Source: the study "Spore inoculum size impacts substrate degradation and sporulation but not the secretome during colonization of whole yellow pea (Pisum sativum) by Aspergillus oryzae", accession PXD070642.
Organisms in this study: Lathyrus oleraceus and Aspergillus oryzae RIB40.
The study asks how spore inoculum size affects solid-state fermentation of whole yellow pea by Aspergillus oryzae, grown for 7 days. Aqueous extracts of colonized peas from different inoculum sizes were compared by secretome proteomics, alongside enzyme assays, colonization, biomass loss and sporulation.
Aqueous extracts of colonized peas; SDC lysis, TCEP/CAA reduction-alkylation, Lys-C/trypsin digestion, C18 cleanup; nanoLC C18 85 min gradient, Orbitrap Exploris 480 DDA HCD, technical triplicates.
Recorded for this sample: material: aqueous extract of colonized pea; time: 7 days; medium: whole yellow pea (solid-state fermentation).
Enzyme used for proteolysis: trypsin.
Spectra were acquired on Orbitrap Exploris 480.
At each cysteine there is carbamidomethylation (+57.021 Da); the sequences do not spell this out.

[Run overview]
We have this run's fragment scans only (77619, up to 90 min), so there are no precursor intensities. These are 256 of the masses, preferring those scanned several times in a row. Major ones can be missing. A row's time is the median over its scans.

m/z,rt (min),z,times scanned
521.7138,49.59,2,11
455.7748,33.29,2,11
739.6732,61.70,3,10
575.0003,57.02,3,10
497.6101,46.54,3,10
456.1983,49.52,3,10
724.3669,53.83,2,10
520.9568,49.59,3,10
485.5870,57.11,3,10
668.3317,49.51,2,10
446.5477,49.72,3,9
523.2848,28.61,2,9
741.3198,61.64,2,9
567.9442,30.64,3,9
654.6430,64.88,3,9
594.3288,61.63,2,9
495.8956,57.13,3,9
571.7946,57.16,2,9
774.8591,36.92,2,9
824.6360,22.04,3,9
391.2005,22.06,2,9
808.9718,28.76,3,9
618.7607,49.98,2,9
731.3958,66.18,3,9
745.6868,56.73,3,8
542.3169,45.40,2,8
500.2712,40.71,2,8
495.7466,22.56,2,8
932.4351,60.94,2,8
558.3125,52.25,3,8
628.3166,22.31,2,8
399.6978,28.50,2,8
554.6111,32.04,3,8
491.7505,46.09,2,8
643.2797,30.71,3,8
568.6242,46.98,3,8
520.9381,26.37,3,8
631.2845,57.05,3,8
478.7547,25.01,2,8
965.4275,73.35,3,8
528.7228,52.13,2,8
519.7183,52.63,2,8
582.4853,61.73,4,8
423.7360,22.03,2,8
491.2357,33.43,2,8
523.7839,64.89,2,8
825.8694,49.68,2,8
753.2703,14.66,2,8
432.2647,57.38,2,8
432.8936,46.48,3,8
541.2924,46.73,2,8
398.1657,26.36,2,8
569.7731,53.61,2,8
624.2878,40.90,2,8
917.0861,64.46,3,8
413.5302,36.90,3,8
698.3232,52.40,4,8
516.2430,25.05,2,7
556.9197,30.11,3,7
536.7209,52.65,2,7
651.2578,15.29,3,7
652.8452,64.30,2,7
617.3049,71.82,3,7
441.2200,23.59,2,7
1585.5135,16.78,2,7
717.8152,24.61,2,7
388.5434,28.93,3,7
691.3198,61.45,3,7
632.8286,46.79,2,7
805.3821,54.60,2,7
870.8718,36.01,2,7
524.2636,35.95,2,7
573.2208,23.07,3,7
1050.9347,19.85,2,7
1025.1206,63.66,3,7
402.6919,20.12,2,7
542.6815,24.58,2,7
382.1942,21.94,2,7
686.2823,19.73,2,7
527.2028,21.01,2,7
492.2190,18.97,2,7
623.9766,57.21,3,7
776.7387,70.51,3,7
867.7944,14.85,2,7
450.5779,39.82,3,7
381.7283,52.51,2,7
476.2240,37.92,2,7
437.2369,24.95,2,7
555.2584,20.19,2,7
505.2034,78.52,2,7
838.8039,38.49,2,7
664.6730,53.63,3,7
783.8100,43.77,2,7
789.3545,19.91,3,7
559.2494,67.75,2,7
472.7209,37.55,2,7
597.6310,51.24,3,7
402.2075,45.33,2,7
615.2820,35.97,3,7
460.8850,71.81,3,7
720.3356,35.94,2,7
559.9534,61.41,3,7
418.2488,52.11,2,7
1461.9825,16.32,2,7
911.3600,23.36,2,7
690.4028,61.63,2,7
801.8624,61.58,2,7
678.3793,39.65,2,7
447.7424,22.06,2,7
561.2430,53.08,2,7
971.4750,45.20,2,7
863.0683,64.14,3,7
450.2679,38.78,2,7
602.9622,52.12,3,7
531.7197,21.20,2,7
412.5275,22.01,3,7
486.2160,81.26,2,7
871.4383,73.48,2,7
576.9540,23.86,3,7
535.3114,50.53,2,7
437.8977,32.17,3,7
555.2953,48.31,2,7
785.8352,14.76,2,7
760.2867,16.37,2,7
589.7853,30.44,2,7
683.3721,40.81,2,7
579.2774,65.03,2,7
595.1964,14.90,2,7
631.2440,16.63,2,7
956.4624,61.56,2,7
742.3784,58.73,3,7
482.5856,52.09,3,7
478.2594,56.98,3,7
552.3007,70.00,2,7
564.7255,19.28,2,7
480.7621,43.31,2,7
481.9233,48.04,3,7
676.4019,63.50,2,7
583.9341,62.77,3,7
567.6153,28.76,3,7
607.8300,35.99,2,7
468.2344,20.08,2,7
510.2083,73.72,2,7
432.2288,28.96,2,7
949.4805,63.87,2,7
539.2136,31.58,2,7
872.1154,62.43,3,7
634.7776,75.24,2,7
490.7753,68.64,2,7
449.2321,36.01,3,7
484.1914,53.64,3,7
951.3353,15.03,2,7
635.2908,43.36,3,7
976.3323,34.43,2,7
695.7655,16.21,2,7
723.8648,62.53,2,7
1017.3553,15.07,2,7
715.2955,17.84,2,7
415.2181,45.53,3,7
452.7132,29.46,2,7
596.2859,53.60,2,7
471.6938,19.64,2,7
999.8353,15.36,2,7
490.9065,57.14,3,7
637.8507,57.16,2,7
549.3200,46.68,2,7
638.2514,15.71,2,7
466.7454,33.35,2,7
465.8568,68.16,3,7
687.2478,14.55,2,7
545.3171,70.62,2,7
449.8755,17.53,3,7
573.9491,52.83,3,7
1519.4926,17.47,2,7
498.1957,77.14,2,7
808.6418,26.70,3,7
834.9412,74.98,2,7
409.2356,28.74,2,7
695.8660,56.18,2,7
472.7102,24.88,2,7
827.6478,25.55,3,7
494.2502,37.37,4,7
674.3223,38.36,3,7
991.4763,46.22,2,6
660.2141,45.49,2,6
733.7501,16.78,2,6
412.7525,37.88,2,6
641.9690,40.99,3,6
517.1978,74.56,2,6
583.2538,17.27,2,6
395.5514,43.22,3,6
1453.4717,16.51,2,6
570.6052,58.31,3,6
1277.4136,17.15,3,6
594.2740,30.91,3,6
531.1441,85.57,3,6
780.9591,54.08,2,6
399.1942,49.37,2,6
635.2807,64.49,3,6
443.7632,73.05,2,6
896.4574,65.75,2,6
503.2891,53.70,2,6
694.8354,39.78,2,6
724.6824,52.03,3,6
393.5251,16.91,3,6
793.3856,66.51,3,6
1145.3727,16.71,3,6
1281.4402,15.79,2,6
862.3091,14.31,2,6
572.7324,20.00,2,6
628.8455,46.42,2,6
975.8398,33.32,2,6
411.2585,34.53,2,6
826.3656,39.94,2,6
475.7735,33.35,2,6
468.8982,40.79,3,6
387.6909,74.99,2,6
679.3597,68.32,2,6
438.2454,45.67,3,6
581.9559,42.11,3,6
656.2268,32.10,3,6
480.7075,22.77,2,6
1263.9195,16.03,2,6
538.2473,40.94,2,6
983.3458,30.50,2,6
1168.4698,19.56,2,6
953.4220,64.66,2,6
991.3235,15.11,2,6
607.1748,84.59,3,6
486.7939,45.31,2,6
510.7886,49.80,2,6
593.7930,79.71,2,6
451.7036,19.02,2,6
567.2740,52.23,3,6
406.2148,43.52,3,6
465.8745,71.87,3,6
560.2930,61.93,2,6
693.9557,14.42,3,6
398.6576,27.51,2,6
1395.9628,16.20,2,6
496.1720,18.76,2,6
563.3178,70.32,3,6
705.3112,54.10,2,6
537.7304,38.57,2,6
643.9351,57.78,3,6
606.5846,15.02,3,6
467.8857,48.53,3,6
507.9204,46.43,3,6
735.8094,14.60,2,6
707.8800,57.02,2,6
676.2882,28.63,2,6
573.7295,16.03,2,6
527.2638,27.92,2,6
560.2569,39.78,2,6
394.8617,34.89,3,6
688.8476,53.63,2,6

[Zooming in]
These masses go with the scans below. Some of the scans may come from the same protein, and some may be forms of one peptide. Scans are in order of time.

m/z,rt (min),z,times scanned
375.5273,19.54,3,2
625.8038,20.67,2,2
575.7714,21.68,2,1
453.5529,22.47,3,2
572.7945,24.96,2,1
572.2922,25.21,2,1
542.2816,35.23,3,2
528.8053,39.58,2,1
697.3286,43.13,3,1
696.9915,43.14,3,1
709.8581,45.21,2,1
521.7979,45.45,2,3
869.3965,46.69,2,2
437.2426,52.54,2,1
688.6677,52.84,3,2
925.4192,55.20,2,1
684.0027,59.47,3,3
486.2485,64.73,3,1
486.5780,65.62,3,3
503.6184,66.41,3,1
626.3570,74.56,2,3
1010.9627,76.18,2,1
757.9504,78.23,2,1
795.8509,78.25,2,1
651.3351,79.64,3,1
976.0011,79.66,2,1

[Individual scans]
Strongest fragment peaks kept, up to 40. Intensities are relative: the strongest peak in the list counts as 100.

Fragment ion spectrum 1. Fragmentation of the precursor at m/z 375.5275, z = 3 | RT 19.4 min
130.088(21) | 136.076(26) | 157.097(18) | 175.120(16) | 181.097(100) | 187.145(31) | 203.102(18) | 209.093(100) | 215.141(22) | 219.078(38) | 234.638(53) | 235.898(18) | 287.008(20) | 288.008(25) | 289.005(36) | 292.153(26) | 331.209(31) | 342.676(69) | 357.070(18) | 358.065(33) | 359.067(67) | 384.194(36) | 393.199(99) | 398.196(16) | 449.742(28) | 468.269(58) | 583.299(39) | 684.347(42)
Rank 1: EPLTTDHGVR, probability 99%
Labelled peaks:
130.088(21) "?" | 136.076(26) "?" | 157.097(18) "int GV" | 175.120(16) "y1" | 181.097(100) "?" | 187.145(31) "int LT-CO" | 203.102(18) "int TT" | 209.093(100) "b2-H2O" | 215.141(22) "int LT" | 219.078(38) "?" | 234.638(53) "y4++" | 235.898(18) "?" | 287.008(20) "?" | 288.008(25) "?" | 289.005(36) "?" | 292.153(26) "y5++" | 331.209(31) "y3" | 342.676(69) "y6++" | 357.070(18) "?" | 358.065(33) "?" | 359.067(67) "?" | 384.194(36) "y7-H2O++" | 393.199(99) "y7++" | 398.196(16) "?" | 449.742(28) "y8++" | 468.269(58) "y4" | 583.299(39) "y5" | 684.347(42) "y6"

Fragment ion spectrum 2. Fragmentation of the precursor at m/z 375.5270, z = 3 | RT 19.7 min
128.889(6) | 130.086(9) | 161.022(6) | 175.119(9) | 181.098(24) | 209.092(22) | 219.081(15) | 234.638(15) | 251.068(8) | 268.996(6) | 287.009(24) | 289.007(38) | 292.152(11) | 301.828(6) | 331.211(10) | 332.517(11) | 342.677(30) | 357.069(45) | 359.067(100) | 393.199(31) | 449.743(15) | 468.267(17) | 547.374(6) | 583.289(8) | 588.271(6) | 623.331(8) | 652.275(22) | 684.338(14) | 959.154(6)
The same precursor as scan 1 and at about the same time. Recurring here: that scan's y4, y4++, y5, y5++, y6, y6++, y7++ and y8++.
Rank 1: EPLTTDHGVR, probability 99%
Labelled peaks:
128.889(6) "?" | 130.086(9) "?" | 161.022(6) "?" | 175.119(9) "y1" | 181.098(24) "?" | 209.092(22) "b2-H2O" | 219.081(15) "?" | 234.638(15) "y4++" | 251.068(8) "?" | 268.996(6) "?" | 287.009(24) "?" | 289.007(38) "?" | 292.152(11) "y5++" | 301.828(6) "?" | 331.211(10) "y3" | 332.517(11) "y9+++" | 342.677(30) "y6++" | 357.069(45) "?" | 359.067(100) "?" | 393.199(31) "y7++" | 449.743(15) "y8++" | 468.267(17) "y4" | 547.374(6) "?" | 583.289(8) "y5" | 588.271(6) "?" | 623.331(8) "?" | 652.275(22) "?" | 684.338(14) "y6" | 959.154(6) "?"

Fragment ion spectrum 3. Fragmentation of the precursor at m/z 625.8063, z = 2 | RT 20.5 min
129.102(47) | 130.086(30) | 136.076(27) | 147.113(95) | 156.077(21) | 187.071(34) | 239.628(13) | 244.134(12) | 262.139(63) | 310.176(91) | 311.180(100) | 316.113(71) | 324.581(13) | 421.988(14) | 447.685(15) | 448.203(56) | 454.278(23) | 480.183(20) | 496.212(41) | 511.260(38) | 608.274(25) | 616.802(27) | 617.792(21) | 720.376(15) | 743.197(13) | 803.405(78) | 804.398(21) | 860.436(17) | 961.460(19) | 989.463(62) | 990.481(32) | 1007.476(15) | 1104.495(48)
Rank 1: RSPIYADGEDK, probability 95%
Labelled peaks:
129.102(47) "y1-H2O" | 130.086(30) "y1-NH3" | 136.076(27) "imm(Y)" | 147.113(95) "y1" | 156.077(21) "?" | 187.071(34) "int AD" | 239.628(13) "?" | 244.134(12) "?" | 262.139(63) "y2" | 310.176(91) "?" | 311.180(100) "?" | 316.113(71) "?" | 324.581(13) "?" | 421.988(14) "?" | 447.685(15) "?" | 448.203(56) "y4" | 454.278(23) "b4" | 480.183(20) "?" | 496.212(41) "?" | 511.260(38) "?" | 608.274(25) "?" | 616.802(27) "parent-H2O++" | 617.792(21) "?" | 720.376(15) "?" | 743.197(13) "?" | 803.405(78) "b7" | 804.398(21) "?" | 860.436(17) "b8" | 961.460(19) "?" | 989.463(62) "b9" | 990.481(32) "?" | 1007.476(15) "y9" | 1104.495(48) "b10"

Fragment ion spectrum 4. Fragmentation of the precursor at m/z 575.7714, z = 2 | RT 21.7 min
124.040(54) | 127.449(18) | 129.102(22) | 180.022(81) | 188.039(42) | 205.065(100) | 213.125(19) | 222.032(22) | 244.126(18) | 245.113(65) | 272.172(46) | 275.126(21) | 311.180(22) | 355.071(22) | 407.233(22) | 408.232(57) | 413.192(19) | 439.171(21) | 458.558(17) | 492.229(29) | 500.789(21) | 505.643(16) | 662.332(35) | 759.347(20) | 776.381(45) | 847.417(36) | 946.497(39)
Rank 1: GM(ox)VANGLGGCAK, probability 90%
Labelled peaks:
124.040(54) "?" | 127.449(18) "?" | 129.102(22) "y1-H2O" | 180.022(81) "?" | 188.039(42) "?" | 205.065(100) "b2" | 213.125(19) "?" | 222.032(22) "?" | 244.126(18) "?" | 245.113(65) "?" | 272.172(46) "?" | 275.126(21) "?" | 311.180(22) "?" | 355.071(22) "?" | 407.233(22) "?" | 408.232(57) "?" | 413.192(19) "?" | 439.171(21) "?" | 458.558(17) "?" | 492.229(29) "y5" | 500.789(21) "?" | 505.643(16) "?" | 662.332(35) "y7" | 759.347(20) "y8-NH3" | 776.381(45) "y8" | 847.417(36) "y9" | 946.497(39) "y10"

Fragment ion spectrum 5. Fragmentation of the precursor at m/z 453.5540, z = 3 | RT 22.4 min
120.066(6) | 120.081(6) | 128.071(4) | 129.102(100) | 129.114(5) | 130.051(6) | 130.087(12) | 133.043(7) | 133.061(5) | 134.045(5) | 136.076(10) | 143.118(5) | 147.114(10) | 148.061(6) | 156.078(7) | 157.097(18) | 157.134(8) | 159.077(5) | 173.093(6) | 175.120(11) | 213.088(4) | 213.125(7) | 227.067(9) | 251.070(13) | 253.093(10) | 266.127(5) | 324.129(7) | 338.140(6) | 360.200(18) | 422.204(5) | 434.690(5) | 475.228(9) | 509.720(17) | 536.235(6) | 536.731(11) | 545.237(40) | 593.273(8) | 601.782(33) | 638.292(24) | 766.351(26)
Rank 1: GVIADHQYDGQR, probability 99%
Labelled peaks:
120.066(6) "?" | 120.081(6) "?" | 128.071(4) "?" | 129.102(100) "a2" | 129.114(5) "imm(R)" | 130.051(6) "?" | 130.087(12) "?" | 133.043(7) "?" | 133.061(5) "?" | 134.045(5) "?" | 136.076(10) "imm(Y)" | 143.118(5) "?" | 147.114(10) "?" | 148.061(6) "?" | 156.078(7) "?" | 157.097(18) "b2" | 157.134(8) "?" | 159.077(5) "?" | 173.093(6) "?" | 175.120(11) "y1" | 213.088(4) "?" | 213.125(7) "?" | 227.067(9) "?" | 251.070(13) "?" | 253.093(10) "int DH" | 266.127(5) "int HQ" | 324.129(7) "int ADH" | 338.140(6) "?" | 360.200(18) "y3" | 422.204(5) "?" | 434.690(5) "?" | 475.228(9) "y4" | 509.720(17) "y8++" | 536.235(6) "y9-H2O++" | 536.731(11) "y9-NH3++" | 545.237(40) "y9++" | 593.273(8) "y10-NH3++" | 601.782(33) "y10++" | 638.292(24) "y5" | 766.351(26) "y6"

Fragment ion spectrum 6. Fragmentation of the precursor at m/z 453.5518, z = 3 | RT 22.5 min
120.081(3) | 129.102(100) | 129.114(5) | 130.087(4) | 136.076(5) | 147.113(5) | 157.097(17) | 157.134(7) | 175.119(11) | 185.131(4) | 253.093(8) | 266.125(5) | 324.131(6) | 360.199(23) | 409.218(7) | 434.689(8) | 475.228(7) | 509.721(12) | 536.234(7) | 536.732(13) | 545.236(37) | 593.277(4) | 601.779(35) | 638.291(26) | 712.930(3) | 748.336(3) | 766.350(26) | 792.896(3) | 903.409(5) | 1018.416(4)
The same precursor as scan 5 and at about the same time. The peaks in common include that scan's y1, y3, y4, y5, y6, y8++, y9++ and y10++.
Rank 1: GVIADHQYDGQR, probability 99%
Labelled peaks:
120.081(3) "?" | 129.102(100) "a2" | 129.114(5) "imm(R)" | 130.087(4) "?" | 136.076(5) "imm(Y)" | 147.113(5) "?" | 157.097(17) "b2" | 157.134(7) "int IA-CO" | 175.119(11) "y1" | 185.131(4) "int IA" | 253.093(8) "int DH" | 266.125(5) "int HQ" | 324.131(6) "int ADH" | 360.199(23) "y3" | 409.218(7) "?" | 434.689(8) "?" | 475.228(7) "y4" | 509.721(12) "y8++" | 536.234(7) "y9-H2O++" | 536.732(13) "y9-NH3++" | 545.236(37) "y9++" | 593.277(4) "?" | 601.779(35) "y10++" | 638.291(26) "y5" | 712.930(3) "?" | 748.336(3) "y6-H2O" | 766.350(26) "y6" | 792.896(3) "?" | 903.409(5) "y7" | 1018.416(4) "?"

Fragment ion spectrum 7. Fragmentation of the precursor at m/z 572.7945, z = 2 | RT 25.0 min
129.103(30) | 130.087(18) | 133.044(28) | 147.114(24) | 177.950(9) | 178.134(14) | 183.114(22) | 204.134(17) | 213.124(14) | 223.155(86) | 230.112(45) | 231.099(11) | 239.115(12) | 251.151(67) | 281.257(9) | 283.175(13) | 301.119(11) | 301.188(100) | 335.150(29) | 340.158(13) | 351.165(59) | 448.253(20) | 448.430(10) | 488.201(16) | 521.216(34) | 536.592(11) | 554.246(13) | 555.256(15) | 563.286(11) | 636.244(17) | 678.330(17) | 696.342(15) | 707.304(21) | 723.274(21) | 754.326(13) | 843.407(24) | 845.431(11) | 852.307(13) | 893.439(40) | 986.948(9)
Rank 1: HLSQTEFPGK picked at isotope +1, probability 99%
Labelled peaks:
129.103(30) "y1-H2O" | 130.087(18) "y1-NH3" | 133.044(28) "?" | 147.114(24) "y1" | 177.950(9) "?" | 178.134(14) "?" | 183.114(22) "?" | 204.134(17) "y2" | 213.124(14) "?" | 223.155(86) "a2" | 230.112(45) "int QT" | 231.099(11) "int TE" | 239.115(12) "?" | 251.151(67) "b2" | 281.257(9) "?" | 283.175(13) "y3-H2O" | 301.119(11) "?" | 301.188(100) "y3" | 335.150(29) "?" | 340.158(13) "b6-NH3++" | 351.165(59) "?" | 448.253(20) "y4" | 448.430(10) "?" | 488.201(16) "?" | 521.216(34) "?" | 536.592(11) "?" | 554.246(13) "?" | 555.256(15) "?" | 563.286(11) "parent-H2O++" | 636.244(17) "?" | 678.330(17) "b6-H2O" | 696.342(15) "b6" | 707.304(21) "?" | 723.274(21) "?" | 754.326(13) "?" | 843.407(24) "b7" | 845.431(11) "?" | 852.307(13) "?" | 893.439(40) "y8" | 986.948(9) "?"

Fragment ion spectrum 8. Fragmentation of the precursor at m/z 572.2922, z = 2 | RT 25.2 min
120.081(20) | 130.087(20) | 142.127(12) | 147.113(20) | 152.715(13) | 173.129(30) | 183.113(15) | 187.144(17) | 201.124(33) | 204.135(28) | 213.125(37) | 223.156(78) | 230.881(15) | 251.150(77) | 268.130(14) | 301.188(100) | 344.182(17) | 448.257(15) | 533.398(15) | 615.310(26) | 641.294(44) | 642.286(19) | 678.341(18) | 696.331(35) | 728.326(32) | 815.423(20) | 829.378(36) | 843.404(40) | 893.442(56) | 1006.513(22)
Rank 1: HLSQTEFPGK, probability 99%
Labelled peaks:
120.081(20) "imm(F)" | 130.087(20) "y1-NH3" | 142.127(12) "?" | 147.113(20) "y1" | 152.715(13) "?" | 173.129(30) "int LS-CO" | 183.113(15) "int LS-H2O" | 187.144(17) "?" | 201.124(33) "int LS" | 204.135(28) "y2" | 213.125(37) "?" | 223.156(78) "a2" | 230.881(15) "?" | 251.150(77) "b2" | 268.130(14) "?" | 301.188(100) "y3" | 344.182(17) "?" | 448.257(15) "y4" | 533.398(15) "?" | 615.310(26) "?" | 641.294(44) "?" | 642.286(19) "?" | 678.341(18) "y6" | 696.331(35) "b6" | 728.326(32) "?" | 815.423(20) "?" | 829.378(36) "?" | 843.404(40) "b7" | 893.442(56) "y8" | 1006.513(22) "y9"

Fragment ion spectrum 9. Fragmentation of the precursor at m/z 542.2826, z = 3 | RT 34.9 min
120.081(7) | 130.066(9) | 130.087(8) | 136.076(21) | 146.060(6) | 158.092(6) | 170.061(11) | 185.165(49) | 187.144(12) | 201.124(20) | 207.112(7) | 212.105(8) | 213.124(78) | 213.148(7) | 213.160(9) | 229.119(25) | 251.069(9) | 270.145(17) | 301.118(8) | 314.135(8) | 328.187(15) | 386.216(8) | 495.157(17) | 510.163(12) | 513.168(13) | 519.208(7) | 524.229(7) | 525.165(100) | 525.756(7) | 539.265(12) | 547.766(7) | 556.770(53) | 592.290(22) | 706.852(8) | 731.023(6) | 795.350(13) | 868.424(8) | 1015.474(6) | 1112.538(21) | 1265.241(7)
Rank 1: LVDLAPDTHNVQSSK picked at isotope +1, probability 90%
Labelled peaks:
120.081(7) "?" | 130.066(9) "?" | 130.087(8) "y1-NH3" | 136.076(21) "?" | 146.060(6) "?" | 158.092(6) "?" | 170.061(11) "?" | 185.165(49) "a2" | 187.144(12) "?" | 201.124(20) "?" | 207.112(7) "?" | 212.105(8) "?" | 213.124(78) "?" | 213.148(7) "?" | 213.160(9) "b2" | 229.119(25) "?" | 251.069(9) "?" | 270.145(17) "?" | 301.118(8) "?" | 314.135(8) "int PDT" | 328.187(15) "b3" | 386.216(8) "?" | 495.157(17) "?" | 510.163(12) "?" | 513.168(13) "?" | 519.208(7) "?" | 524.229(7) "?" | 525.165(100) "?" | 525.756(7) "?" | 539.265(12) "?" | 547.766(7) "y10-H2O++" | 556.770(53) "y10++" | 592.290(22) "y11++" | 706.852(8) "?" | 731.023(6) "?" | 795.350(13) "?" | 868.424(8) "?" | 1015.474(6) "y9" | 1112.538(21) "y10" | 1265.241(7) "?"

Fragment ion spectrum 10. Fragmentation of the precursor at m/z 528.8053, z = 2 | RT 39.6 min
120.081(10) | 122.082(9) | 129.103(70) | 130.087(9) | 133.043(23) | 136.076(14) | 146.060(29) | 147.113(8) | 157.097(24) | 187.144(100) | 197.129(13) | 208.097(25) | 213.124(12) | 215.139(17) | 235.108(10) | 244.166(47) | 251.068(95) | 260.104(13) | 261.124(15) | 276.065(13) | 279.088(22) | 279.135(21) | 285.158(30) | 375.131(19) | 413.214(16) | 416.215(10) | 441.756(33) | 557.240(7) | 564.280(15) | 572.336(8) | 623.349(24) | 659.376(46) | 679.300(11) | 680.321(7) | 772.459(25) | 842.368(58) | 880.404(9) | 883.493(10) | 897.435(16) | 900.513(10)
Rank 1: GVQISTNIPK, probability 99%
Labelled peaks:
120.081(10) "?" | 122.082(9) "?" | 129.103(70) "a2" | 130.087(9) "y1-NH3" | 133.043(23) "?" | 136.076(14) "?" | 146.060(29) "?" | 147.113(8) "y1" | 157.097(24) "b2" | 187.144(100) "?" | 197.129(13) "?" | 208.097(25) "?" | 213.124(12) "?" | 215.139(17) "?" | 235.108(10) "?" | 244.166(47) "y2" | 251.068(95) "?" | 260.104(13) "?" | 261.124(15) "?" | 276.065(13) "?" | 279.088(22) "?" | 279.135(21) "?" | 285.158(30) "b3" | 375.131(19) "?" | 413.214(16) "?" | 416.215(10) "int ISTN" | 441.756(33) "y8-H2O++" | 557.240(7) "?" | 564.280(15) "?" | 572.336(8) "y5" | 623.349(24) "?" | 659.376(46) "y6" | 679.300(11) "?" | 680.321(7) "?" | 772.459(25) "y7" | 842.368(58) "?" | 880.404(9) "?" | 883.493(10) "y8-NH3" | 897.435(16) "?" | 900.513(10) "y8"

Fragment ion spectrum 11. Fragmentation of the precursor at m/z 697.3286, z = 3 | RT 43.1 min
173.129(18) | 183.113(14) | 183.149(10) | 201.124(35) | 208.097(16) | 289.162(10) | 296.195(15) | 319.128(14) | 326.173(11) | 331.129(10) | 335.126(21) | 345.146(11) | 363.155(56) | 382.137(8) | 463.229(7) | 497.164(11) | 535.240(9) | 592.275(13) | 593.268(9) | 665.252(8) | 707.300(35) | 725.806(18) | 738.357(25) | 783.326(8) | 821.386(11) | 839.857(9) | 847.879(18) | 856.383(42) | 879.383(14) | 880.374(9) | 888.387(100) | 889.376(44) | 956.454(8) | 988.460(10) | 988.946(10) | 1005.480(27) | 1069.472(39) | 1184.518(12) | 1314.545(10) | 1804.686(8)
Rank 1: ISIPIDHEDPSM(ox)GTYQNR picked at isotope +1, probability 98%
Labelled peaks:
173.129(18) "a2" | 183.113(14) "b2-H2O" | 183.149(10) "?" | 201.124(35) "b2" | 208.097(16) "?" | 289.162(10) "y2" | 296.195(15) "b3-H2O" | 319.128(14) "?" | 326.173(11) "int PID" | 331.129(10) "?" | 335.126(21) "?" | 345.146(11) "?" | 363.155(56) "?" | 382.137(8) "int DHE" | 463.229(7) "int PIDH" | 497.164(11) "int DHED" | 535.240(9) "y9++" | 592.275(13) "int PIDHE" | 593.268(9) "?" | 665.252(8) "?" | 707.300(35) "int PIDHED" | 725.806(18) "y12++" | 738.357(25) "y6" | 783.326(8) "y13++" | 821.386(11) "y7-CH4SO" | 839.857(9) "y14++" | 847.879(18) "?" | 856.383(42) "y15-CH4SO++" | 879.383(14) "y15-H2O++" | 880.374(9) "?" | 888.387(100) "y15++" | 889.376(44) "?" | 956.454(8) "y17-CH4SO++" | 988.460(10) "y17++" | 988.946(10) "?" | 1005.480(27) "y9-CH4SO" | 1069.472(39) "y9" | 1184.518(12) "y10" | 1314.545(10) "?" | 1804.686(8) "?"

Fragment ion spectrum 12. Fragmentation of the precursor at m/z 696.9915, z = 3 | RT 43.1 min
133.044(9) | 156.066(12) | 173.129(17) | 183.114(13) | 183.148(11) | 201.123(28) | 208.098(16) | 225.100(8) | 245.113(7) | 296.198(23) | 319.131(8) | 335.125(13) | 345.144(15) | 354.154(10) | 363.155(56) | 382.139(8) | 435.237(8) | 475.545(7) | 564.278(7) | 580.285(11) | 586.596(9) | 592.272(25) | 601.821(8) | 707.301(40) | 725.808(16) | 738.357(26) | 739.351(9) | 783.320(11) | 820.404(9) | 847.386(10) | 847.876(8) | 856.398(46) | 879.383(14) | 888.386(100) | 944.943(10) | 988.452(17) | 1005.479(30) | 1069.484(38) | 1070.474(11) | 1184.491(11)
Rank 1: ISIPIDHEDPSM(ox)GTYQNR, probability 99%
Labelled peaks:
133.044(9) "?" | 156.066(12) "?" | 173.129(17) "a2" | 183.114(13) "b2-H2O" | 183.148(11) "?" | 201.123(28) "b2" | 208.098(16) "?" | 225.100(8) "?" | 245.113(7) "?" | 296.198(23) "b3-H2O" | 319.131(8) "?" | 335.125(13) "?" | 345.144(15) "?" | 354.154(10) "?" | 363.155(56) "?" | 382.139(8) "int DHE" | 435.237(8) "?" | 475.545(7) "?" | 564.278(7) "?" | 580.285(11) "y4" | 586.596(9) "?" | 592.272(25) "int PIDHE" | 601.821(8) "?" | 707.301(40) "int PIDHED" | 725.808(16) "y12++" | 738.357(26) "y6" | 739.351(9) "?" | 783.320(11) "y13++" | 820.404(9) "?" | 847.386(10) "?" | 847.876(8) "?" | 856.398(46) "?" | 879.383(14) "y15-H2O++" | 888.386(100) "y15++" | 944.943(10) "y16++" | 988.452(17) "y17++" | 1005.479(30) "y9-CH4SO" | 1069.484(38) "y9" | 1070.474(11) "?" | 1184.491(11) "y10"

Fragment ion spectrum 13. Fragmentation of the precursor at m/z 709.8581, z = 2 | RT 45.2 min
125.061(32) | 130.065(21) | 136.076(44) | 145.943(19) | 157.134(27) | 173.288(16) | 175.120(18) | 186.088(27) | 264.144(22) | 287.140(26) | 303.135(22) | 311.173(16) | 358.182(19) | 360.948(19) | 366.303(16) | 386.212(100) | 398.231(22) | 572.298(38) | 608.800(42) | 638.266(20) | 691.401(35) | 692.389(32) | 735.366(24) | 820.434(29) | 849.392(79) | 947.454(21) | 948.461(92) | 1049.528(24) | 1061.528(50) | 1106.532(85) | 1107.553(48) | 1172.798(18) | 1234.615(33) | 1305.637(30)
Rank 1: IAQGTVNYWPNR, probability 99%
Labelled peaks:
125.061(32) "?" | 130.065(21) "?" | 136.076(44) "imm(Y)" | 145.943(19) "?" | 157.134(27) "a2" | 173.288(16) "?" | 175.120(18) "y1" | 186.088(27) "int QG" | 264.144(22) "?" | 287.140(26) "?" | 303.135(22) "?" | 311.173(16) "?" | 358.182(19) "?" | 360.948(19) "?" | 366.303(16) "?" | 386.212(100) "y3" | 398.231(22) "?" | 572.298(38) "y4" | 608.800(42) "y10-H2O++" | 638.266(20) "?" | 691.401(35) "?" | 692.389(32) "?" | 735.366(24) "y5" | 820.434(29) "?" | 849.392(79) "y6" | 947.454(21) "?" | 948.461(92) "y7" | 1049.528(24) "y8" | 1061.528(50) "?" | 1106.532(85) "y9" | 1107.553(48) "?" | 1172.798(18) "?" | 1234.615(33) "y10" | 1305.637(30) "y11"

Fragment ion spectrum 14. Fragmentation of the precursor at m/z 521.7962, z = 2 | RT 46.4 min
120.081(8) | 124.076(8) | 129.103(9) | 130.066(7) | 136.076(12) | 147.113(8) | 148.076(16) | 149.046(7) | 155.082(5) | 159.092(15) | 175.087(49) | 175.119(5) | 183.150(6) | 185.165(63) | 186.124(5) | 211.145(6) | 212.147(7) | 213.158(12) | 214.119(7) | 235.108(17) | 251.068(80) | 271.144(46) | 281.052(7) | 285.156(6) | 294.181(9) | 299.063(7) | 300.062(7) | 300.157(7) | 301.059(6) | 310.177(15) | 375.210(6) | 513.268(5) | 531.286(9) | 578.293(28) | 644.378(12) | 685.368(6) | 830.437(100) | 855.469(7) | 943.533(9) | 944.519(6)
Rank 1: VIGELELNR, probability 99%
Labelled peaks:
120.081(8) "?" | 124.076(8) "?" | 129.103(9) "?" | 130.066(7) "?" | 136.076(12) "?" | 147.113(8) "?" | 148.076(16) "?" | 149.046(7) "?" | 155.082(5) "?" | 159.092(15) "?" | 175.087(49) "?" | 175.119(5) "y1" | 183.150(6) "?" | 185.165(63) "a2" | 186.124(5) "?" | 211.145(6) "?" | 212.147(7) "?" | 213.158(12) "b2" | 214.119(7) "?" | 235.108(17) "?" | 251.068(80) "?" | 271.144(46) "?" | 281.052(7) "?" | 285.156(6) "?" | 294.181(9) "?" | 299.063(7) "?" | 300.062(7) "?" | 300.157(7) "int IGE" | 301.059(6) "?" | 310.177(15) "?" | 375.210(6) "?" | 513.268(5) "y4-H2O" | 531.286(9) "y4" | 578.293(28) "?" | 644.378(12) "y5" | 685.368(6) "?" | 830.437(100) "y7" | 855.469(7) "?" | 943.533(9) "y8" | 944.519(6) "?"

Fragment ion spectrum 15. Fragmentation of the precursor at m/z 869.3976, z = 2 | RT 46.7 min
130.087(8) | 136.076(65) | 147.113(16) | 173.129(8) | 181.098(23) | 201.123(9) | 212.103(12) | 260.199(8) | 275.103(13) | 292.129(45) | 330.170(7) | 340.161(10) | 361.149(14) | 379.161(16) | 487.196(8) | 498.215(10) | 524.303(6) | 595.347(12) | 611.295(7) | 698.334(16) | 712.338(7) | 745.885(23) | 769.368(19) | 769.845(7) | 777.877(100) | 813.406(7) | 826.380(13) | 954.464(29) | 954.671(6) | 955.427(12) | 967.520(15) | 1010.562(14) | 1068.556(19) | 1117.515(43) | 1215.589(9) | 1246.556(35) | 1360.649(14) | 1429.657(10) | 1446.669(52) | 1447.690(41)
Rank 1: YQSLEYQQSLCYR, probability 99%
Labelled peaks:
130.087(8) "?" | 136.076(65) "imm(Y)" | 147.113(16) "?" | 173.129(8) "int SL-CO" | 181.098(23) "?" | 201.123(9) "int SL" | 212.103(12) "?" | 260.199(8) "?" | 275.103(13) "b2-NH3" | 292.129(45) "b2" | 330.170(7) "?" | 340.161(10) "?" | 361.149(14) "b3-H2O" | 379.161(16) "b3" | 487.196(8) "?" | 498.215(10) "y3" | 524.303(6) "?" | 595.347(12) "?" | 611.295(7) "y4" | 698.334(16) "y5" | 712.338(7) "?" | 745.885(23) "?" | 769.368(19) "?" | 769.845(7) "?" | 777.877(100) "?" | 813.406(7) "?" | 826.380(13) "y6" | 954.464(29) "y7" | 954.671(6) "?" | 955.427(12) "?" | 967.520(15) "?" | 1010.562(14) "?" | 1068.556(19) "?" | 1117.515(43) "y8" | 1215.589(9) "?" | 1246.556(35) "y9" | 1360.649(14) "?" | 1429.657(10) "y11-NH3" | 1446.669(52) "y11" | 1447.690(41) "?"

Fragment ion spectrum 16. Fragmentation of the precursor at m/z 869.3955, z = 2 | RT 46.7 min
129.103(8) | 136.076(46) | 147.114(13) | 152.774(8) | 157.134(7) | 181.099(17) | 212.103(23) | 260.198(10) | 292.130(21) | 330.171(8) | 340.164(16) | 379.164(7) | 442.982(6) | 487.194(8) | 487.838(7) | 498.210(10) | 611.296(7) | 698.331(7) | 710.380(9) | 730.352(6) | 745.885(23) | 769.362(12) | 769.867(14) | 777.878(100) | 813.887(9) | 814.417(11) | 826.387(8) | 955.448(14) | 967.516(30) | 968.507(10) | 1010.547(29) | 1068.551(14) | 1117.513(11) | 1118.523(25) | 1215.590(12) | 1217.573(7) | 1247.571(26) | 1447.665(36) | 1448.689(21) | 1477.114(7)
The same precursor as scan 15 and at about the same time. Recurring here: scan 15's b2, b3, y3, y4, y5, y6 and y8.
Rank 1: YQSLEYQQSLCYR, probability 99%
Labelled peaks:
129.103(8) "?" | 136.076(46) "imm(Y)" | 147.114(13) "?" | 152.774(8) "?" | 157.134(7) "?" | 181.099(17) "?" | 212.103(23) "?" | 260.198(10) "?" | 292.130(21) "b2" | 330.171(8) "?" | 340.164(16) "?" | 379.164(7) "b3" | 442.982(6) "?" | 487.194(8) "?" | 487.838(7) "?" | 498.210(10) "y3" | 611.296(7) "y4" | 698.331(7) "y5" | 710.380(9) "?" | 730.352(6) "?" | 745.885(23) "?" | 769.362(12) "?" | 769.867(14) "?" | 777.878(100) "?" | 813.887(9) "?" | 814.417(11) "?" | 826.387(8) "y6" | 955.448(14) "?" | 967.516(30) "?" | 968.507(10) "?" | 1010.547(29) "?" | 1068.551(14) "?" | 1117.513(11) "y8" | 1118.523(25) "?" | 1215.590(12) "?" | 1217.573(7) "?" | 1247.571(26) "?" | 1447.665(36) "?" | 1448.689(21) "?" | 1477.114(7) "?"

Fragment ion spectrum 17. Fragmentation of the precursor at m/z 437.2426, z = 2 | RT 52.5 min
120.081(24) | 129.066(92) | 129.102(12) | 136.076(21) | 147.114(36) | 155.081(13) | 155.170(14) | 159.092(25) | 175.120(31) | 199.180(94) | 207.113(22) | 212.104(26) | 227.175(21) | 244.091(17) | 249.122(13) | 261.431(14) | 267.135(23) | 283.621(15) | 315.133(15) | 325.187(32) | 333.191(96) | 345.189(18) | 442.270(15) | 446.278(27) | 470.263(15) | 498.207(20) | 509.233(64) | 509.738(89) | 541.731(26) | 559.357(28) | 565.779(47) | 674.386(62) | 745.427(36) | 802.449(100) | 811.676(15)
Rank 1: AGADLLWK, probability 99%
Labelled peaks:
120.081(24) "?" | 129.066(92) "b2" | 129.102(12) "y1-H2O" | 136.076(21) "?" | 147.114(36) "y1" | 155.081(13) "?" | 155.170(14) "?" | 159.092(25) "imm(W)" | 175.120(31) "?" | 199.180(94) "int LL-CO" | 207.113(22) "?" | 212.104(26) "?" | 227.175(21) "int LL" | 244.091(17) "int GAD" | 249.122(13) "?" | 261.431(14) "?" | 267.135(23) "?" | 283.621(15) "?" | 315.133(15) "b4" | 325.187(32) "?" | 333.191(96) "y2" | 345.189(18) "?" | 442.270(15) "?" | 446.278(27) "y3" | 470.263(15) "?" | 498.207(20) "?" | 509.233(64) "?" | 509.738(89) "?" | 541.731(26) "?" | 559.357(28) "y4" | 565.779(47) "?" | 674.386(62) "y5" | 745.427(36) "y6" | 802.449(100) "y7" | 811.676(15) "?"

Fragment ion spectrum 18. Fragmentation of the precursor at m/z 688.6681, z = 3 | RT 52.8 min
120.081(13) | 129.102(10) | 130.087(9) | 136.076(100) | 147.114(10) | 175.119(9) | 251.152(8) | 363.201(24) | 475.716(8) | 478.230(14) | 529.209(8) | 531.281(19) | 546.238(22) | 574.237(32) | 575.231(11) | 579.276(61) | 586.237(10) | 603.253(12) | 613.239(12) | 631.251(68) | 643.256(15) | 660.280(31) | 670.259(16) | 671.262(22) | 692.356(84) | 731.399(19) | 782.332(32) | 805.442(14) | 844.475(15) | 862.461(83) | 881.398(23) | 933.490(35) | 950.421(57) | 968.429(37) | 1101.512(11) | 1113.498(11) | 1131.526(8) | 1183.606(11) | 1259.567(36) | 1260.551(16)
Rank 1: LHESAEDVSYAGILTDTSR, probability 99%
Labelled peaks:
120.081(13) "?" | 129.102(10) "?" | 130.087(9) "?" | 136.076(100) "imm(Y)" | 147.114(10) "?" | 175.119(9) "y1" | 251.152(8) "b2" | 363.201(24) "y3" | 475.716(8) "b9-H2O++" | 478.230(14) "y4" | 529.209(8) "?" | 531.281(19) "?" | 546.238(22) "?" | 574.237(32) "?" | 575.231(11) "?" | 579.276(61) "y5" | 586.237(10) "?" | 603.253(12) "?" | 613.239(12) "?" | 631.251(68) "?" | 643.256(15) "?" | 660.280(31) "?" | 670.259(16) "?" | 671.262(22) "?" | 692.356(84) "y6" | 731.399(19) "?" | 782.332(32) "b7" | 805.442(14) "y7" | 844.475(15) "?" | 862.461(83) "y8" | 881.398(23) "b8" | 933.490(35) "y9" | 950.421(57) "b9-H2O" | 968.429(37) "b9" | 1101.512(11) "?" | 1113.498(11) "b10-H2O" | 1131.526(8) "?" | 1183.606(11) "y11" | 1259.567(36) "b12" | 1260.551(16) "?"

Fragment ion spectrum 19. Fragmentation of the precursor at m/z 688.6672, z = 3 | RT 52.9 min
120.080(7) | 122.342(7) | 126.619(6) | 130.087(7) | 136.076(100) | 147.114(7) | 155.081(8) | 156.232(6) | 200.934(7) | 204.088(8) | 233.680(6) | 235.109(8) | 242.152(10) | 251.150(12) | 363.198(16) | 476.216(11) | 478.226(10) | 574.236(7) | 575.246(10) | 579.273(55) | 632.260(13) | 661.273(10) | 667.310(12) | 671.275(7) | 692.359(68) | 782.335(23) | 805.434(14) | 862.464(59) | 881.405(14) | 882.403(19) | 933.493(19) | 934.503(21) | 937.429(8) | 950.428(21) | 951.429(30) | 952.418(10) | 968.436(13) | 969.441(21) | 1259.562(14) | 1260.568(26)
The same precursor as scan 18 and at about the same time. Recurring here: that scan's b12, y3, y4, y5, y6, y7, y8 and y9.
Rank 1: LHESAEDVSYAGILTDTSR, probability 99%
Labelled peaks:
120.080(7) "?" | 122.342(7) "?" | 126.619(6) "?" | 130.087(7) "?" | 136.076(100) "imm(Y)" | 147.114(7) "?" | 155.081(8) "?" | 156.232(6) "?" | 200.934(7) "?" | 204.088(8) "?" | 233.680(6) "?" | 235.109(8) "int YA" | 242.152(10) "int AGI" | 251.150(12) "b2" | 363.198(16) "y3" | 476.216(11) "?" | 478.226(10) "y4" | 574.236(7) "?" | 575.246(10) "?" | 579.273(55) "y5" | 632.260(13) "?" | 661.273(10) "?" | 667.310(12) "b6" | 671.275(7) "?" | 692.359(68) "y6" | 782.335(23) "b7" | 805.434(14) "y7" | 862.464(59) "y8" | 881.405(14) "b8" | 882.403(19) "?" | 933.493(19) "y9" | 934.503(21) "y9 isotope" | 937.429(8) "?" | 950.428(21) "b9-H2O" | 951.429(30) "?" | 952.418(10) "?" | 968.436(13) "b9" | 969.441(21) "?" | 1259.562(14) "b12" | 1260.568(26) "?"

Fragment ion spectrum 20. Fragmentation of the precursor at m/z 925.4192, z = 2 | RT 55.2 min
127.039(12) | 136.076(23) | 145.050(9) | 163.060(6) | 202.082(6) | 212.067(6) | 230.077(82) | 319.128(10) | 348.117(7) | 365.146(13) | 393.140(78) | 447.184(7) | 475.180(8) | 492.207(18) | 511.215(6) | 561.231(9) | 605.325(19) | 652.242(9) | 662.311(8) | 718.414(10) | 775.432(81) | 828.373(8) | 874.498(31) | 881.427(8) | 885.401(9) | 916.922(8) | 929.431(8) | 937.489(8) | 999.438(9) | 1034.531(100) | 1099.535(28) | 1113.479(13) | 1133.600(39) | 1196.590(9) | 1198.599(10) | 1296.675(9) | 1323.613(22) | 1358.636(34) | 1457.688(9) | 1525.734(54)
Rank 1: no reliable match

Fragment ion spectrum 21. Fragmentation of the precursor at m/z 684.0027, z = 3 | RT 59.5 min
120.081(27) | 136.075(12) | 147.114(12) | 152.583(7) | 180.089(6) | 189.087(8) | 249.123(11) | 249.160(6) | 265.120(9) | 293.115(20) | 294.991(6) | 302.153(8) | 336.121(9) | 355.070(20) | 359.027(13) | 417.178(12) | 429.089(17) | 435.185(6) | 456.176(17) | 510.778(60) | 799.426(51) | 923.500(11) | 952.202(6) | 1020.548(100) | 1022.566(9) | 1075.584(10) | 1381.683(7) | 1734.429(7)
Rank 1: STM(ox)FDATFIPGGPHVESLK, probability 90%
Labelled peaks:
120.081(27) "imm(F)" | 136.075(12) "?" | 147.114(12) "y1" | 152.583(7) "?" | 180.089(6) "?" | 189.087(8) "b2" | 249.123(11) "int TF" | 249.160(6) "?" | 265.120(9) "?" | 293.115(20) "?" | 294.991(6) "?" | 302.153(8) "?" | 336.121(9) "b3" | 355.070(20) "?" | 359.027(13) "?" | 417.178(12) "?" | 429.089(17) "?" | 435.185(6) "int FDAT" | 456.176(17) "?" | 510.778(60) "y10++" | 799.426(51) "?" | 923.500(11) "y9" | 952.202(6) "?" | 1020.548(100) "y10" | 1022.566(9) "?" | 1075.584(10) "?" | 1381.683(7) "?" | 1734.429(7) "?"

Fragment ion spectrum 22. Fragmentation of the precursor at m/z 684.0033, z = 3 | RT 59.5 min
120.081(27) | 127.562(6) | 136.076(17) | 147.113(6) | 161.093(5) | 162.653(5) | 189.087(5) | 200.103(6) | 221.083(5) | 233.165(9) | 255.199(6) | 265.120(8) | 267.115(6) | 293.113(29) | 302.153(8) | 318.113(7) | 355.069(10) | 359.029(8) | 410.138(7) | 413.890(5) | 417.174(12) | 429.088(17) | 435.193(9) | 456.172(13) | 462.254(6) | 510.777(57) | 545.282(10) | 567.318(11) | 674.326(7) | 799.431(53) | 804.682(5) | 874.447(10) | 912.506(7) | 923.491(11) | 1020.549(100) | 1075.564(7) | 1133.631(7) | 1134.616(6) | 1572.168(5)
The same precursor as scan 21 and at about the same time. Shared peaks include scan 21's b2, y1, y9, y10 and y10++.
Rank 1: STM(ox)FDATFIPGGPHVESLK, probability 90%
Labelled peaks:
120.081(27) "imm(F)" | 127.562(6) "?" | 136.076(17) "?" | 147.113(6) "y1" | 161.093(5) "a2" | 162.653(5) "?" | 189.087(5) "b2" | 200.103(6) "?" | 221.083(5) "?" | 233.165(9) "?" | 255.199(6) "?" | 265.120(8) "?" | 267.115(6) "?" | 293.113(29) "?" | 302.153(8) "?" | 318.113(7) "b3-H2O" | 355.069(10) "?" | 359.029(8) "?" | 410.138(7) "int M(ox)FD" | 413.890(5) "?" | 417.174(12) "?" | 429.088(17) "?" | 435.193(9) "?" | 456.172(13) "?" | 462.254(6) "y9++" | 510.777(57) "y10++" | 545.282(10) "int PGGPHV" | 567.318(11) "y11++" | 674.326(7) "?" | 799.431(53) "?" | 804.682(5) "?" | 874.447(10) "?" | 912.506(7) "?" | 923.491(11) "y9" | 1020.549(100) "y10" | 1075.564(7) "?" | 1133.631(7) "y11" | 1134.616(6) "?" | 1572.168(5) "?"

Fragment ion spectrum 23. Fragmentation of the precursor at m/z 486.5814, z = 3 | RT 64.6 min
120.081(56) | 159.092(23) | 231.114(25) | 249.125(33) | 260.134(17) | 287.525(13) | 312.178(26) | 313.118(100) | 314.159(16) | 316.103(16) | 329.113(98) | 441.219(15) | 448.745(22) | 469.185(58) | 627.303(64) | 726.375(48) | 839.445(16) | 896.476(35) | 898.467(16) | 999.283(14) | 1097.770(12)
Rank 1: EFNGLGLVWEHR picked at isotope +1, probability 90% or EFN(deam)GLGLVWEHR, probability 10%
Labelled peaks for the first candidate:
120.081(56) "imm(F)" | 159.092(23) "imm(W)" | 231.114(25) "?" | 249.125(33) "a2" | 260.134(17) "?" | 287.525(13) "?" | 312.178(26) "y2" | 313.118(100) "?" | 314.159(16) "y4++" | 316.103(16) "?" | 329.113(98) "?" | 441.219(15) "y3" | 448.745(22) "y7++" | 469.185(58) "?" | 627.303(64) "y4" | 726.375(48) "y5" | 839.445(16) "y6" | 896.476(35) "y7" | 898.467(16) "?" | 999.283(14) "?" | 1097.770(12) "?"

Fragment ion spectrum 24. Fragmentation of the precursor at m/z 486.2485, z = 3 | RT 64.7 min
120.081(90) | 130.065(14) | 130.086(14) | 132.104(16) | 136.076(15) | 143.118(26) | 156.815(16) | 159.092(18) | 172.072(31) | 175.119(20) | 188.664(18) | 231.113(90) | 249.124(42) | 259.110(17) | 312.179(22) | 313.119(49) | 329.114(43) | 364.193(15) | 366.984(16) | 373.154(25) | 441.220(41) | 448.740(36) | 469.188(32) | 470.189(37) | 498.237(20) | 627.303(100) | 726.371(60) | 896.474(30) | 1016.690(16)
Rank 1: EFNGLGLVWEHR, probability 99%
Labelled peaks:
120.081(90) "imm(F)" | 130.065(14) "?" | 130.086(14) "?" | 132.104(16) "?" | 136.076(15) "?" | 143.118(26) "?" | 156.815(16) "?" | 159.092(18) "imm(W)" | 172.072(31) "int NG" | 175.119(20) "y1" | 188.664(18) "?" | 231.113(90) "?" | 249.124(42) "a2" | 259.110(17) "b2-H2O" | 312.179(22) "y2" | 313.119(49) "?" | 329.114(43) "?" | 364.193(15) "?" | 366.984(16) "?" | 373.154(25) "b3-H2O" | 441.220(41) "y3" | 448.740(36) "y7++" | 469.188(32) "?" | 470.189(37) "?" | 498.237(20) "?" | 627.303(100) "y4" | 726.371(60) "y5" | 896.474(30) "y7" | 1016.690(16) "?"

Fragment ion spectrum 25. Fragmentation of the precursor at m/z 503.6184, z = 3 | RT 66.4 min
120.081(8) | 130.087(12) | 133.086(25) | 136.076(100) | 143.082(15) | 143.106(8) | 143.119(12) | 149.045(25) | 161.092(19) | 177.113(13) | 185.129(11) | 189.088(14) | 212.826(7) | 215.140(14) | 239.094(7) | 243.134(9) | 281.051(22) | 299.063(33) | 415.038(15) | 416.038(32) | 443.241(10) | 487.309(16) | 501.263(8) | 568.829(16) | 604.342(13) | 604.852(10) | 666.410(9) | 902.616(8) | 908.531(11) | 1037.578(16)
Rank 1: STIAVELEHQLLR, probability 99%
Labelled peaks:
120.081(8) "?" | 130.087(12) "?" | 133.086(25) "?" | 136.076(100) "?" | 143.082(15) "?" | 143.106(8) "?" | 143.119(12) "?" | 149.045(25) "?" | 161.092(19) "a2" | 177.113(13) "?" | 185.129(11) "?" | 189.088(14) "b2" | 212.826(7) "?" | 215.140(14) "?" | 239.094(7) "?" | 243.134(9) "?" | 281.051(22) "?" | 299.063(33) "?" | 415.038(15) "?" | 416.038(32) "?" | 443.241(10) "?" | 487.309(16) "?" | 501.263(8) "?" | 568.829(16) "y9++" | 604.342(13) "y10++" | 604.852(10) "?" | 666.410(9) "y5" | 902.616(8) "?" | 908.531(11) "y7" | 1037.578(16) "y8"

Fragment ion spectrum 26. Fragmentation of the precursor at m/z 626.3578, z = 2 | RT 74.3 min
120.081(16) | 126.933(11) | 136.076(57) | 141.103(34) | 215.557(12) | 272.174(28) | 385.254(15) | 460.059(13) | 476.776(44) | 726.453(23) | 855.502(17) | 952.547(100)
Rank 1: IWPEELVPLR, probability 90%
Labelled peaks:
120.081(16) "?" | 126.933(11) "?" | 136.076(57) "?" | 141.103(34) "?" | 215.557(12) "?" | 272.174(28) "a2" | 385.254(15) "y3" | 460.059(13) "?" | 476.776(44) "y8++" | 726.453(23) "y6" | 855.502(17) "y7" | 952.547(100) "y8"

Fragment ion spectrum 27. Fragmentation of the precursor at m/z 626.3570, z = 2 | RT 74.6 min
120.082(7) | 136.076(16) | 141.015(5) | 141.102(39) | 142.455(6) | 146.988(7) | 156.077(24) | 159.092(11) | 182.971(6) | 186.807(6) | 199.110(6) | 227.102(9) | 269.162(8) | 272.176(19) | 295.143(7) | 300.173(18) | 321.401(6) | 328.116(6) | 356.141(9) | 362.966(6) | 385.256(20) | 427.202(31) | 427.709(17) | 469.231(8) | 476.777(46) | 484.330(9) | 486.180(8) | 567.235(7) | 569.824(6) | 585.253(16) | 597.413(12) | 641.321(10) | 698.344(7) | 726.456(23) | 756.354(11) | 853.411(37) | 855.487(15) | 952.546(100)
The same precursor as scan 26 and at about the same time. Shared peaks include scan 26's y3, y6, y7, y8 and y8++.
Rank 1: IWPEELVPLR, probability 99%
Labelled peaks:
120.082(7) "?" | 136.076(16) "?" | 141.015(5) "?" | 141.102(39) "?" | 142.455(6) "?" | 146.988(7) "?" | 156.077(24) "?" | 159.092(11) "imm(W)" | 182.971(6) "?" | 186.807(6) "?" | 199.110(6) "int PE-CO" | 227.102(9) "int PE" | 269.162(8) "?" | 272.176(19) "a2" | 295.143(7) "?" | 300.173(18) "b2" | 321.401(6) "?" | 328.116(6) "?" | 356.141(9) "?" | 362.966(6) "?" | 385.256(20) "y3" | 427.202(31) "?" | 427.709(17) "?" | 469.231(8) "int PEEL" | 476.777(46) "y8++" | 484.330(9) "y4" | 486.180(8) "?" | 567.235(7) "?" | 569.824(6) "y9++" | 585.253(16) "?" | 597.413(12) "y5" | 641.321(10) "?" | 698.344(7) "?" | 726.456(23) "y6" | 756.354(11) "?" | 853.411(37) "?" | 855.487(15) "y7" | 952.546(100) "y8"

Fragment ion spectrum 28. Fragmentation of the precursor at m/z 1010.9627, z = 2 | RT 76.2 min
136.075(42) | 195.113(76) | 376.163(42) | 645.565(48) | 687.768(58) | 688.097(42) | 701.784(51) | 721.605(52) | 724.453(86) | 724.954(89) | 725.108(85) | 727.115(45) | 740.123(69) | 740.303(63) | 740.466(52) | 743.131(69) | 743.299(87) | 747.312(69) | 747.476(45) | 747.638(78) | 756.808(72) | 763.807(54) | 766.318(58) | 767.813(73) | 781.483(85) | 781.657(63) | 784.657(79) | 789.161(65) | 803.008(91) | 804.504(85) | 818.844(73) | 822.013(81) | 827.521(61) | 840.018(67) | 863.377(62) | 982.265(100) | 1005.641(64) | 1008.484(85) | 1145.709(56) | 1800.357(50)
Rank 1: unidentified

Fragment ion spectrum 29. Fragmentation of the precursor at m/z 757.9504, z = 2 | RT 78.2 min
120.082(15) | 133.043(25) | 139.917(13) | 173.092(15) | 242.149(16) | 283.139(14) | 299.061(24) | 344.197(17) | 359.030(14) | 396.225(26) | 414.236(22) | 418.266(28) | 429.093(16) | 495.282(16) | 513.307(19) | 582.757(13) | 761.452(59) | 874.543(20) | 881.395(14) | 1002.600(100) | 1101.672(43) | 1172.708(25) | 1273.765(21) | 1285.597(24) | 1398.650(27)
Rank 1: GAITAVGALPFVIGTK, probability 90%
Labelled peaks:
120.082(15) "imm(F)" | 133.043(25) "?" | 139.917(13) "?" | 173.092(15) "int TA" | 242.149(16) "b3" | 283.139(14) "?" | 299.061(24) "?" | 344.197(17) "int PFV" | 359.030(14) "?" | 396.225(26) "b5-H2O" | 414.236(22) "b5" | 418.266(28) "y4" | 429.093(16) "?" | 495.282(16) "?" | 513.307(19) "b6" | 582.757(13) "?" | 761.452(59) "y7" | 874.543(20) "y8" | 881.395(14) "?" | 1002.600(100) "y10" | 1101.672(43) "y11" | 1172.708(25) "y12" | 1273.765(21) "y13" | 1285.597(24) "?" | 1398.650(27) "?"

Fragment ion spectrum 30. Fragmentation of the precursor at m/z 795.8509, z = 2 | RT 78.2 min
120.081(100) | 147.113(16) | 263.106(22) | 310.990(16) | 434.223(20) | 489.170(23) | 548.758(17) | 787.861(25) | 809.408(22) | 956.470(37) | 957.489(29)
Rank 1: QDDFEFDIFDATK, probability 90%
Labelled peaks:
120.081(100) "imm(F)" | 147.113(16) "y1" | 263.106(22) "?" | 310.990(16) "?" | 434.223(20) "y4" | 489.170(23) "b4-NH3" | 548.758(17) "?" | 787.861(25) "?" | 809.408(22) "y7" | 956.470(37) "y8" | 957.489(29) "?"

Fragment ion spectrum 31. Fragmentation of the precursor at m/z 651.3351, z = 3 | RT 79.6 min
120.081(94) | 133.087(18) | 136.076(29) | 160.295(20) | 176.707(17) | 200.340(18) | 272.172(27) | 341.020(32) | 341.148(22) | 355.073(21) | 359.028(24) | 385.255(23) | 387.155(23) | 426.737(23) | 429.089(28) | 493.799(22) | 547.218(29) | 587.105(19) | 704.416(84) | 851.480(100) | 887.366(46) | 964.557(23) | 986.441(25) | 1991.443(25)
Rank 1: CGVETPENVLFGYVIPR picked at isotope +2, probability 90%
Labelled peaks:
120.081(94) "imm(F)" | 133.087(18) "?" | 136.076(29) "imm(Y)" | 160.295(20) "?" | 176.707(17) "?" | 200.340(18) "?" | 272.172(27) "y2" | 341.020(32) "?" | 341.148(22) "int PEN" | 355.073(21) "?" | 359.028(24) "?" | 385.255(23) "y3" | 387.155(23) "?" | 426.737(23) "?" | 429.089(28) "?" | 493.799(22) "?" | 547.218(29) "b5" | 587.105(19) "?" | 704.416(84) "y6" | 851.480(100) "y7" | 887.366(46) "b8" | 964.557(23) "y8" | 986.441(25) "b9" | 1991.443(25) "?"

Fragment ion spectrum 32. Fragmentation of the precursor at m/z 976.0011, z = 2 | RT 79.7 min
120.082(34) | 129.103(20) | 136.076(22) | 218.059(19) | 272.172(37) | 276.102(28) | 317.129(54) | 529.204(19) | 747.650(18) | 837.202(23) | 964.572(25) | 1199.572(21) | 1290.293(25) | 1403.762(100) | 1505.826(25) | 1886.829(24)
Rank 1: CGVETPENVLFGYVIPR picked at isotope +1, probability 85%
Labelled peaks:
120.082(34) "imm(F)" | 129.103(20) "?" | 136.076(22) "imm(Y)" | 218.059(19) "b2" | 272.172(37) "y2" | 276.102(28) "?" | 317.129(54) "b3" | 529.204(19) "b5-H2O" | 747.650(18) "?" | 837.202(23) "?" | 964.572(25) "y8" | 1199.572(21) "?" | 1290.293(25) "?" | 1403.762(100) "y12" | 1505.826(25) "?" | 1886.829(24) "?"

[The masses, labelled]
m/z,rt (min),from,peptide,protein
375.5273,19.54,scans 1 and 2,EPLTTDHGVR,Catalase (Q2U962)
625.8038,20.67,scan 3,RSPIYADGEDK,Catalase (Q2U962)
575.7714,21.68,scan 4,GM(ox)VANGLGGCAK,"DNA, SC003 (Q2UKB6)"
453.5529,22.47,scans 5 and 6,GVIADHQYDGQR,Catalase (Q2U962)
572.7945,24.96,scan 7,HLSQTEFPGK picked at isotope +1,Catalase (Q2U962)
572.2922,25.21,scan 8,HLSQTEFPGK,Catalase (Q2U962)
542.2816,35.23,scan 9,LVDLAPDTHNVQSSK picked at isotope +1,Catalase (Q2U962)
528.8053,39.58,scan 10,GVQISTNIPK,"DNA, SC003 (Q2UKB6)"
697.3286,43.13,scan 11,ISIPIDHEDPSM(ox)GTYQNR picked at isotope +1,"DNA, SC003 (Q2UKB6)"
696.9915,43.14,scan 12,ISIPIDHEDPSM(ox)GTYQNR,"DNA, SC003 (Q2UKB6)"
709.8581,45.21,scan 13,IAQGTVNYWPNR,Catalase (Q2U962)
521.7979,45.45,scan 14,VIGELELNR,Catalase (Q2U962)
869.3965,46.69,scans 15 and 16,YQSLEYQQSLCYR,"DNA, SC003 (Q2UKB6)"
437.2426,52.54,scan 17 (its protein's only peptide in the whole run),AGADLLWK,chitinase (Q2UA34) (rests on one peptide)
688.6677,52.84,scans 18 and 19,LHESAEDVSYAGILTDTSR,Catalase (Q2U962)
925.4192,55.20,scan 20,unlabelled,-
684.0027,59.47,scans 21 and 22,STM(ox)FDATFIPGGPHVESLK,Catalase (Q2U962)
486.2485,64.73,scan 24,EFNGLGLVWEHR,"DNA, SC003 (Q2UKB6)"
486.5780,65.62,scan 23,EFNGLGLVWEHR picked at isotope +1,"DNA, SC003 (Q2UKB6)"
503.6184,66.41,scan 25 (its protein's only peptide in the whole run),STIAVELEHQLLR,Adenylyl-sulfate kinase (Q2U2S9) (rests on one peptide)
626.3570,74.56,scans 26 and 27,IWPEELVPLR,Catalase (Q2U962)
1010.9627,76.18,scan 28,unlabelled,-
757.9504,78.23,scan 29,GAITAVGALPFVIGTK,Catalase (Q2U962)
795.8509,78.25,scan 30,QDDFEFDIFDATK,Catalase (Q2U962)
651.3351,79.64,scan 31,CGVETPENVLFGYVIPR picked at isotope +2,"DNA, SC003 (Q2UKB6)"
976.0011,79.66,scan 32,CGVETPENVLFGYVIPR picked at isotope +1,"DNA, SC003 (Q2UKB6)"

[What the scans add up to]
- Scans 1, 2, 3, 5, 6, 7, 8, 9, 13, 14, 18, 19, 21, 22, 26, 27, 29 and 30: 12 peptides of Catalase (AO090701000158, Q2U962). These scans cover residues 26-50, 106-124, 312-343, 418-429, 543-552, 579-605 and 610-640 of its 747 residues.
- Scans 4, 10, 11, 12, 15, 16, 23, 24, 31 and 32: 6 peptides of DNA, SC003 (AO090003000876, Q2UKB6). These scans cover residues 72-89, 134-145, 221-232, 398-410 and 469-495 of its 541 residues.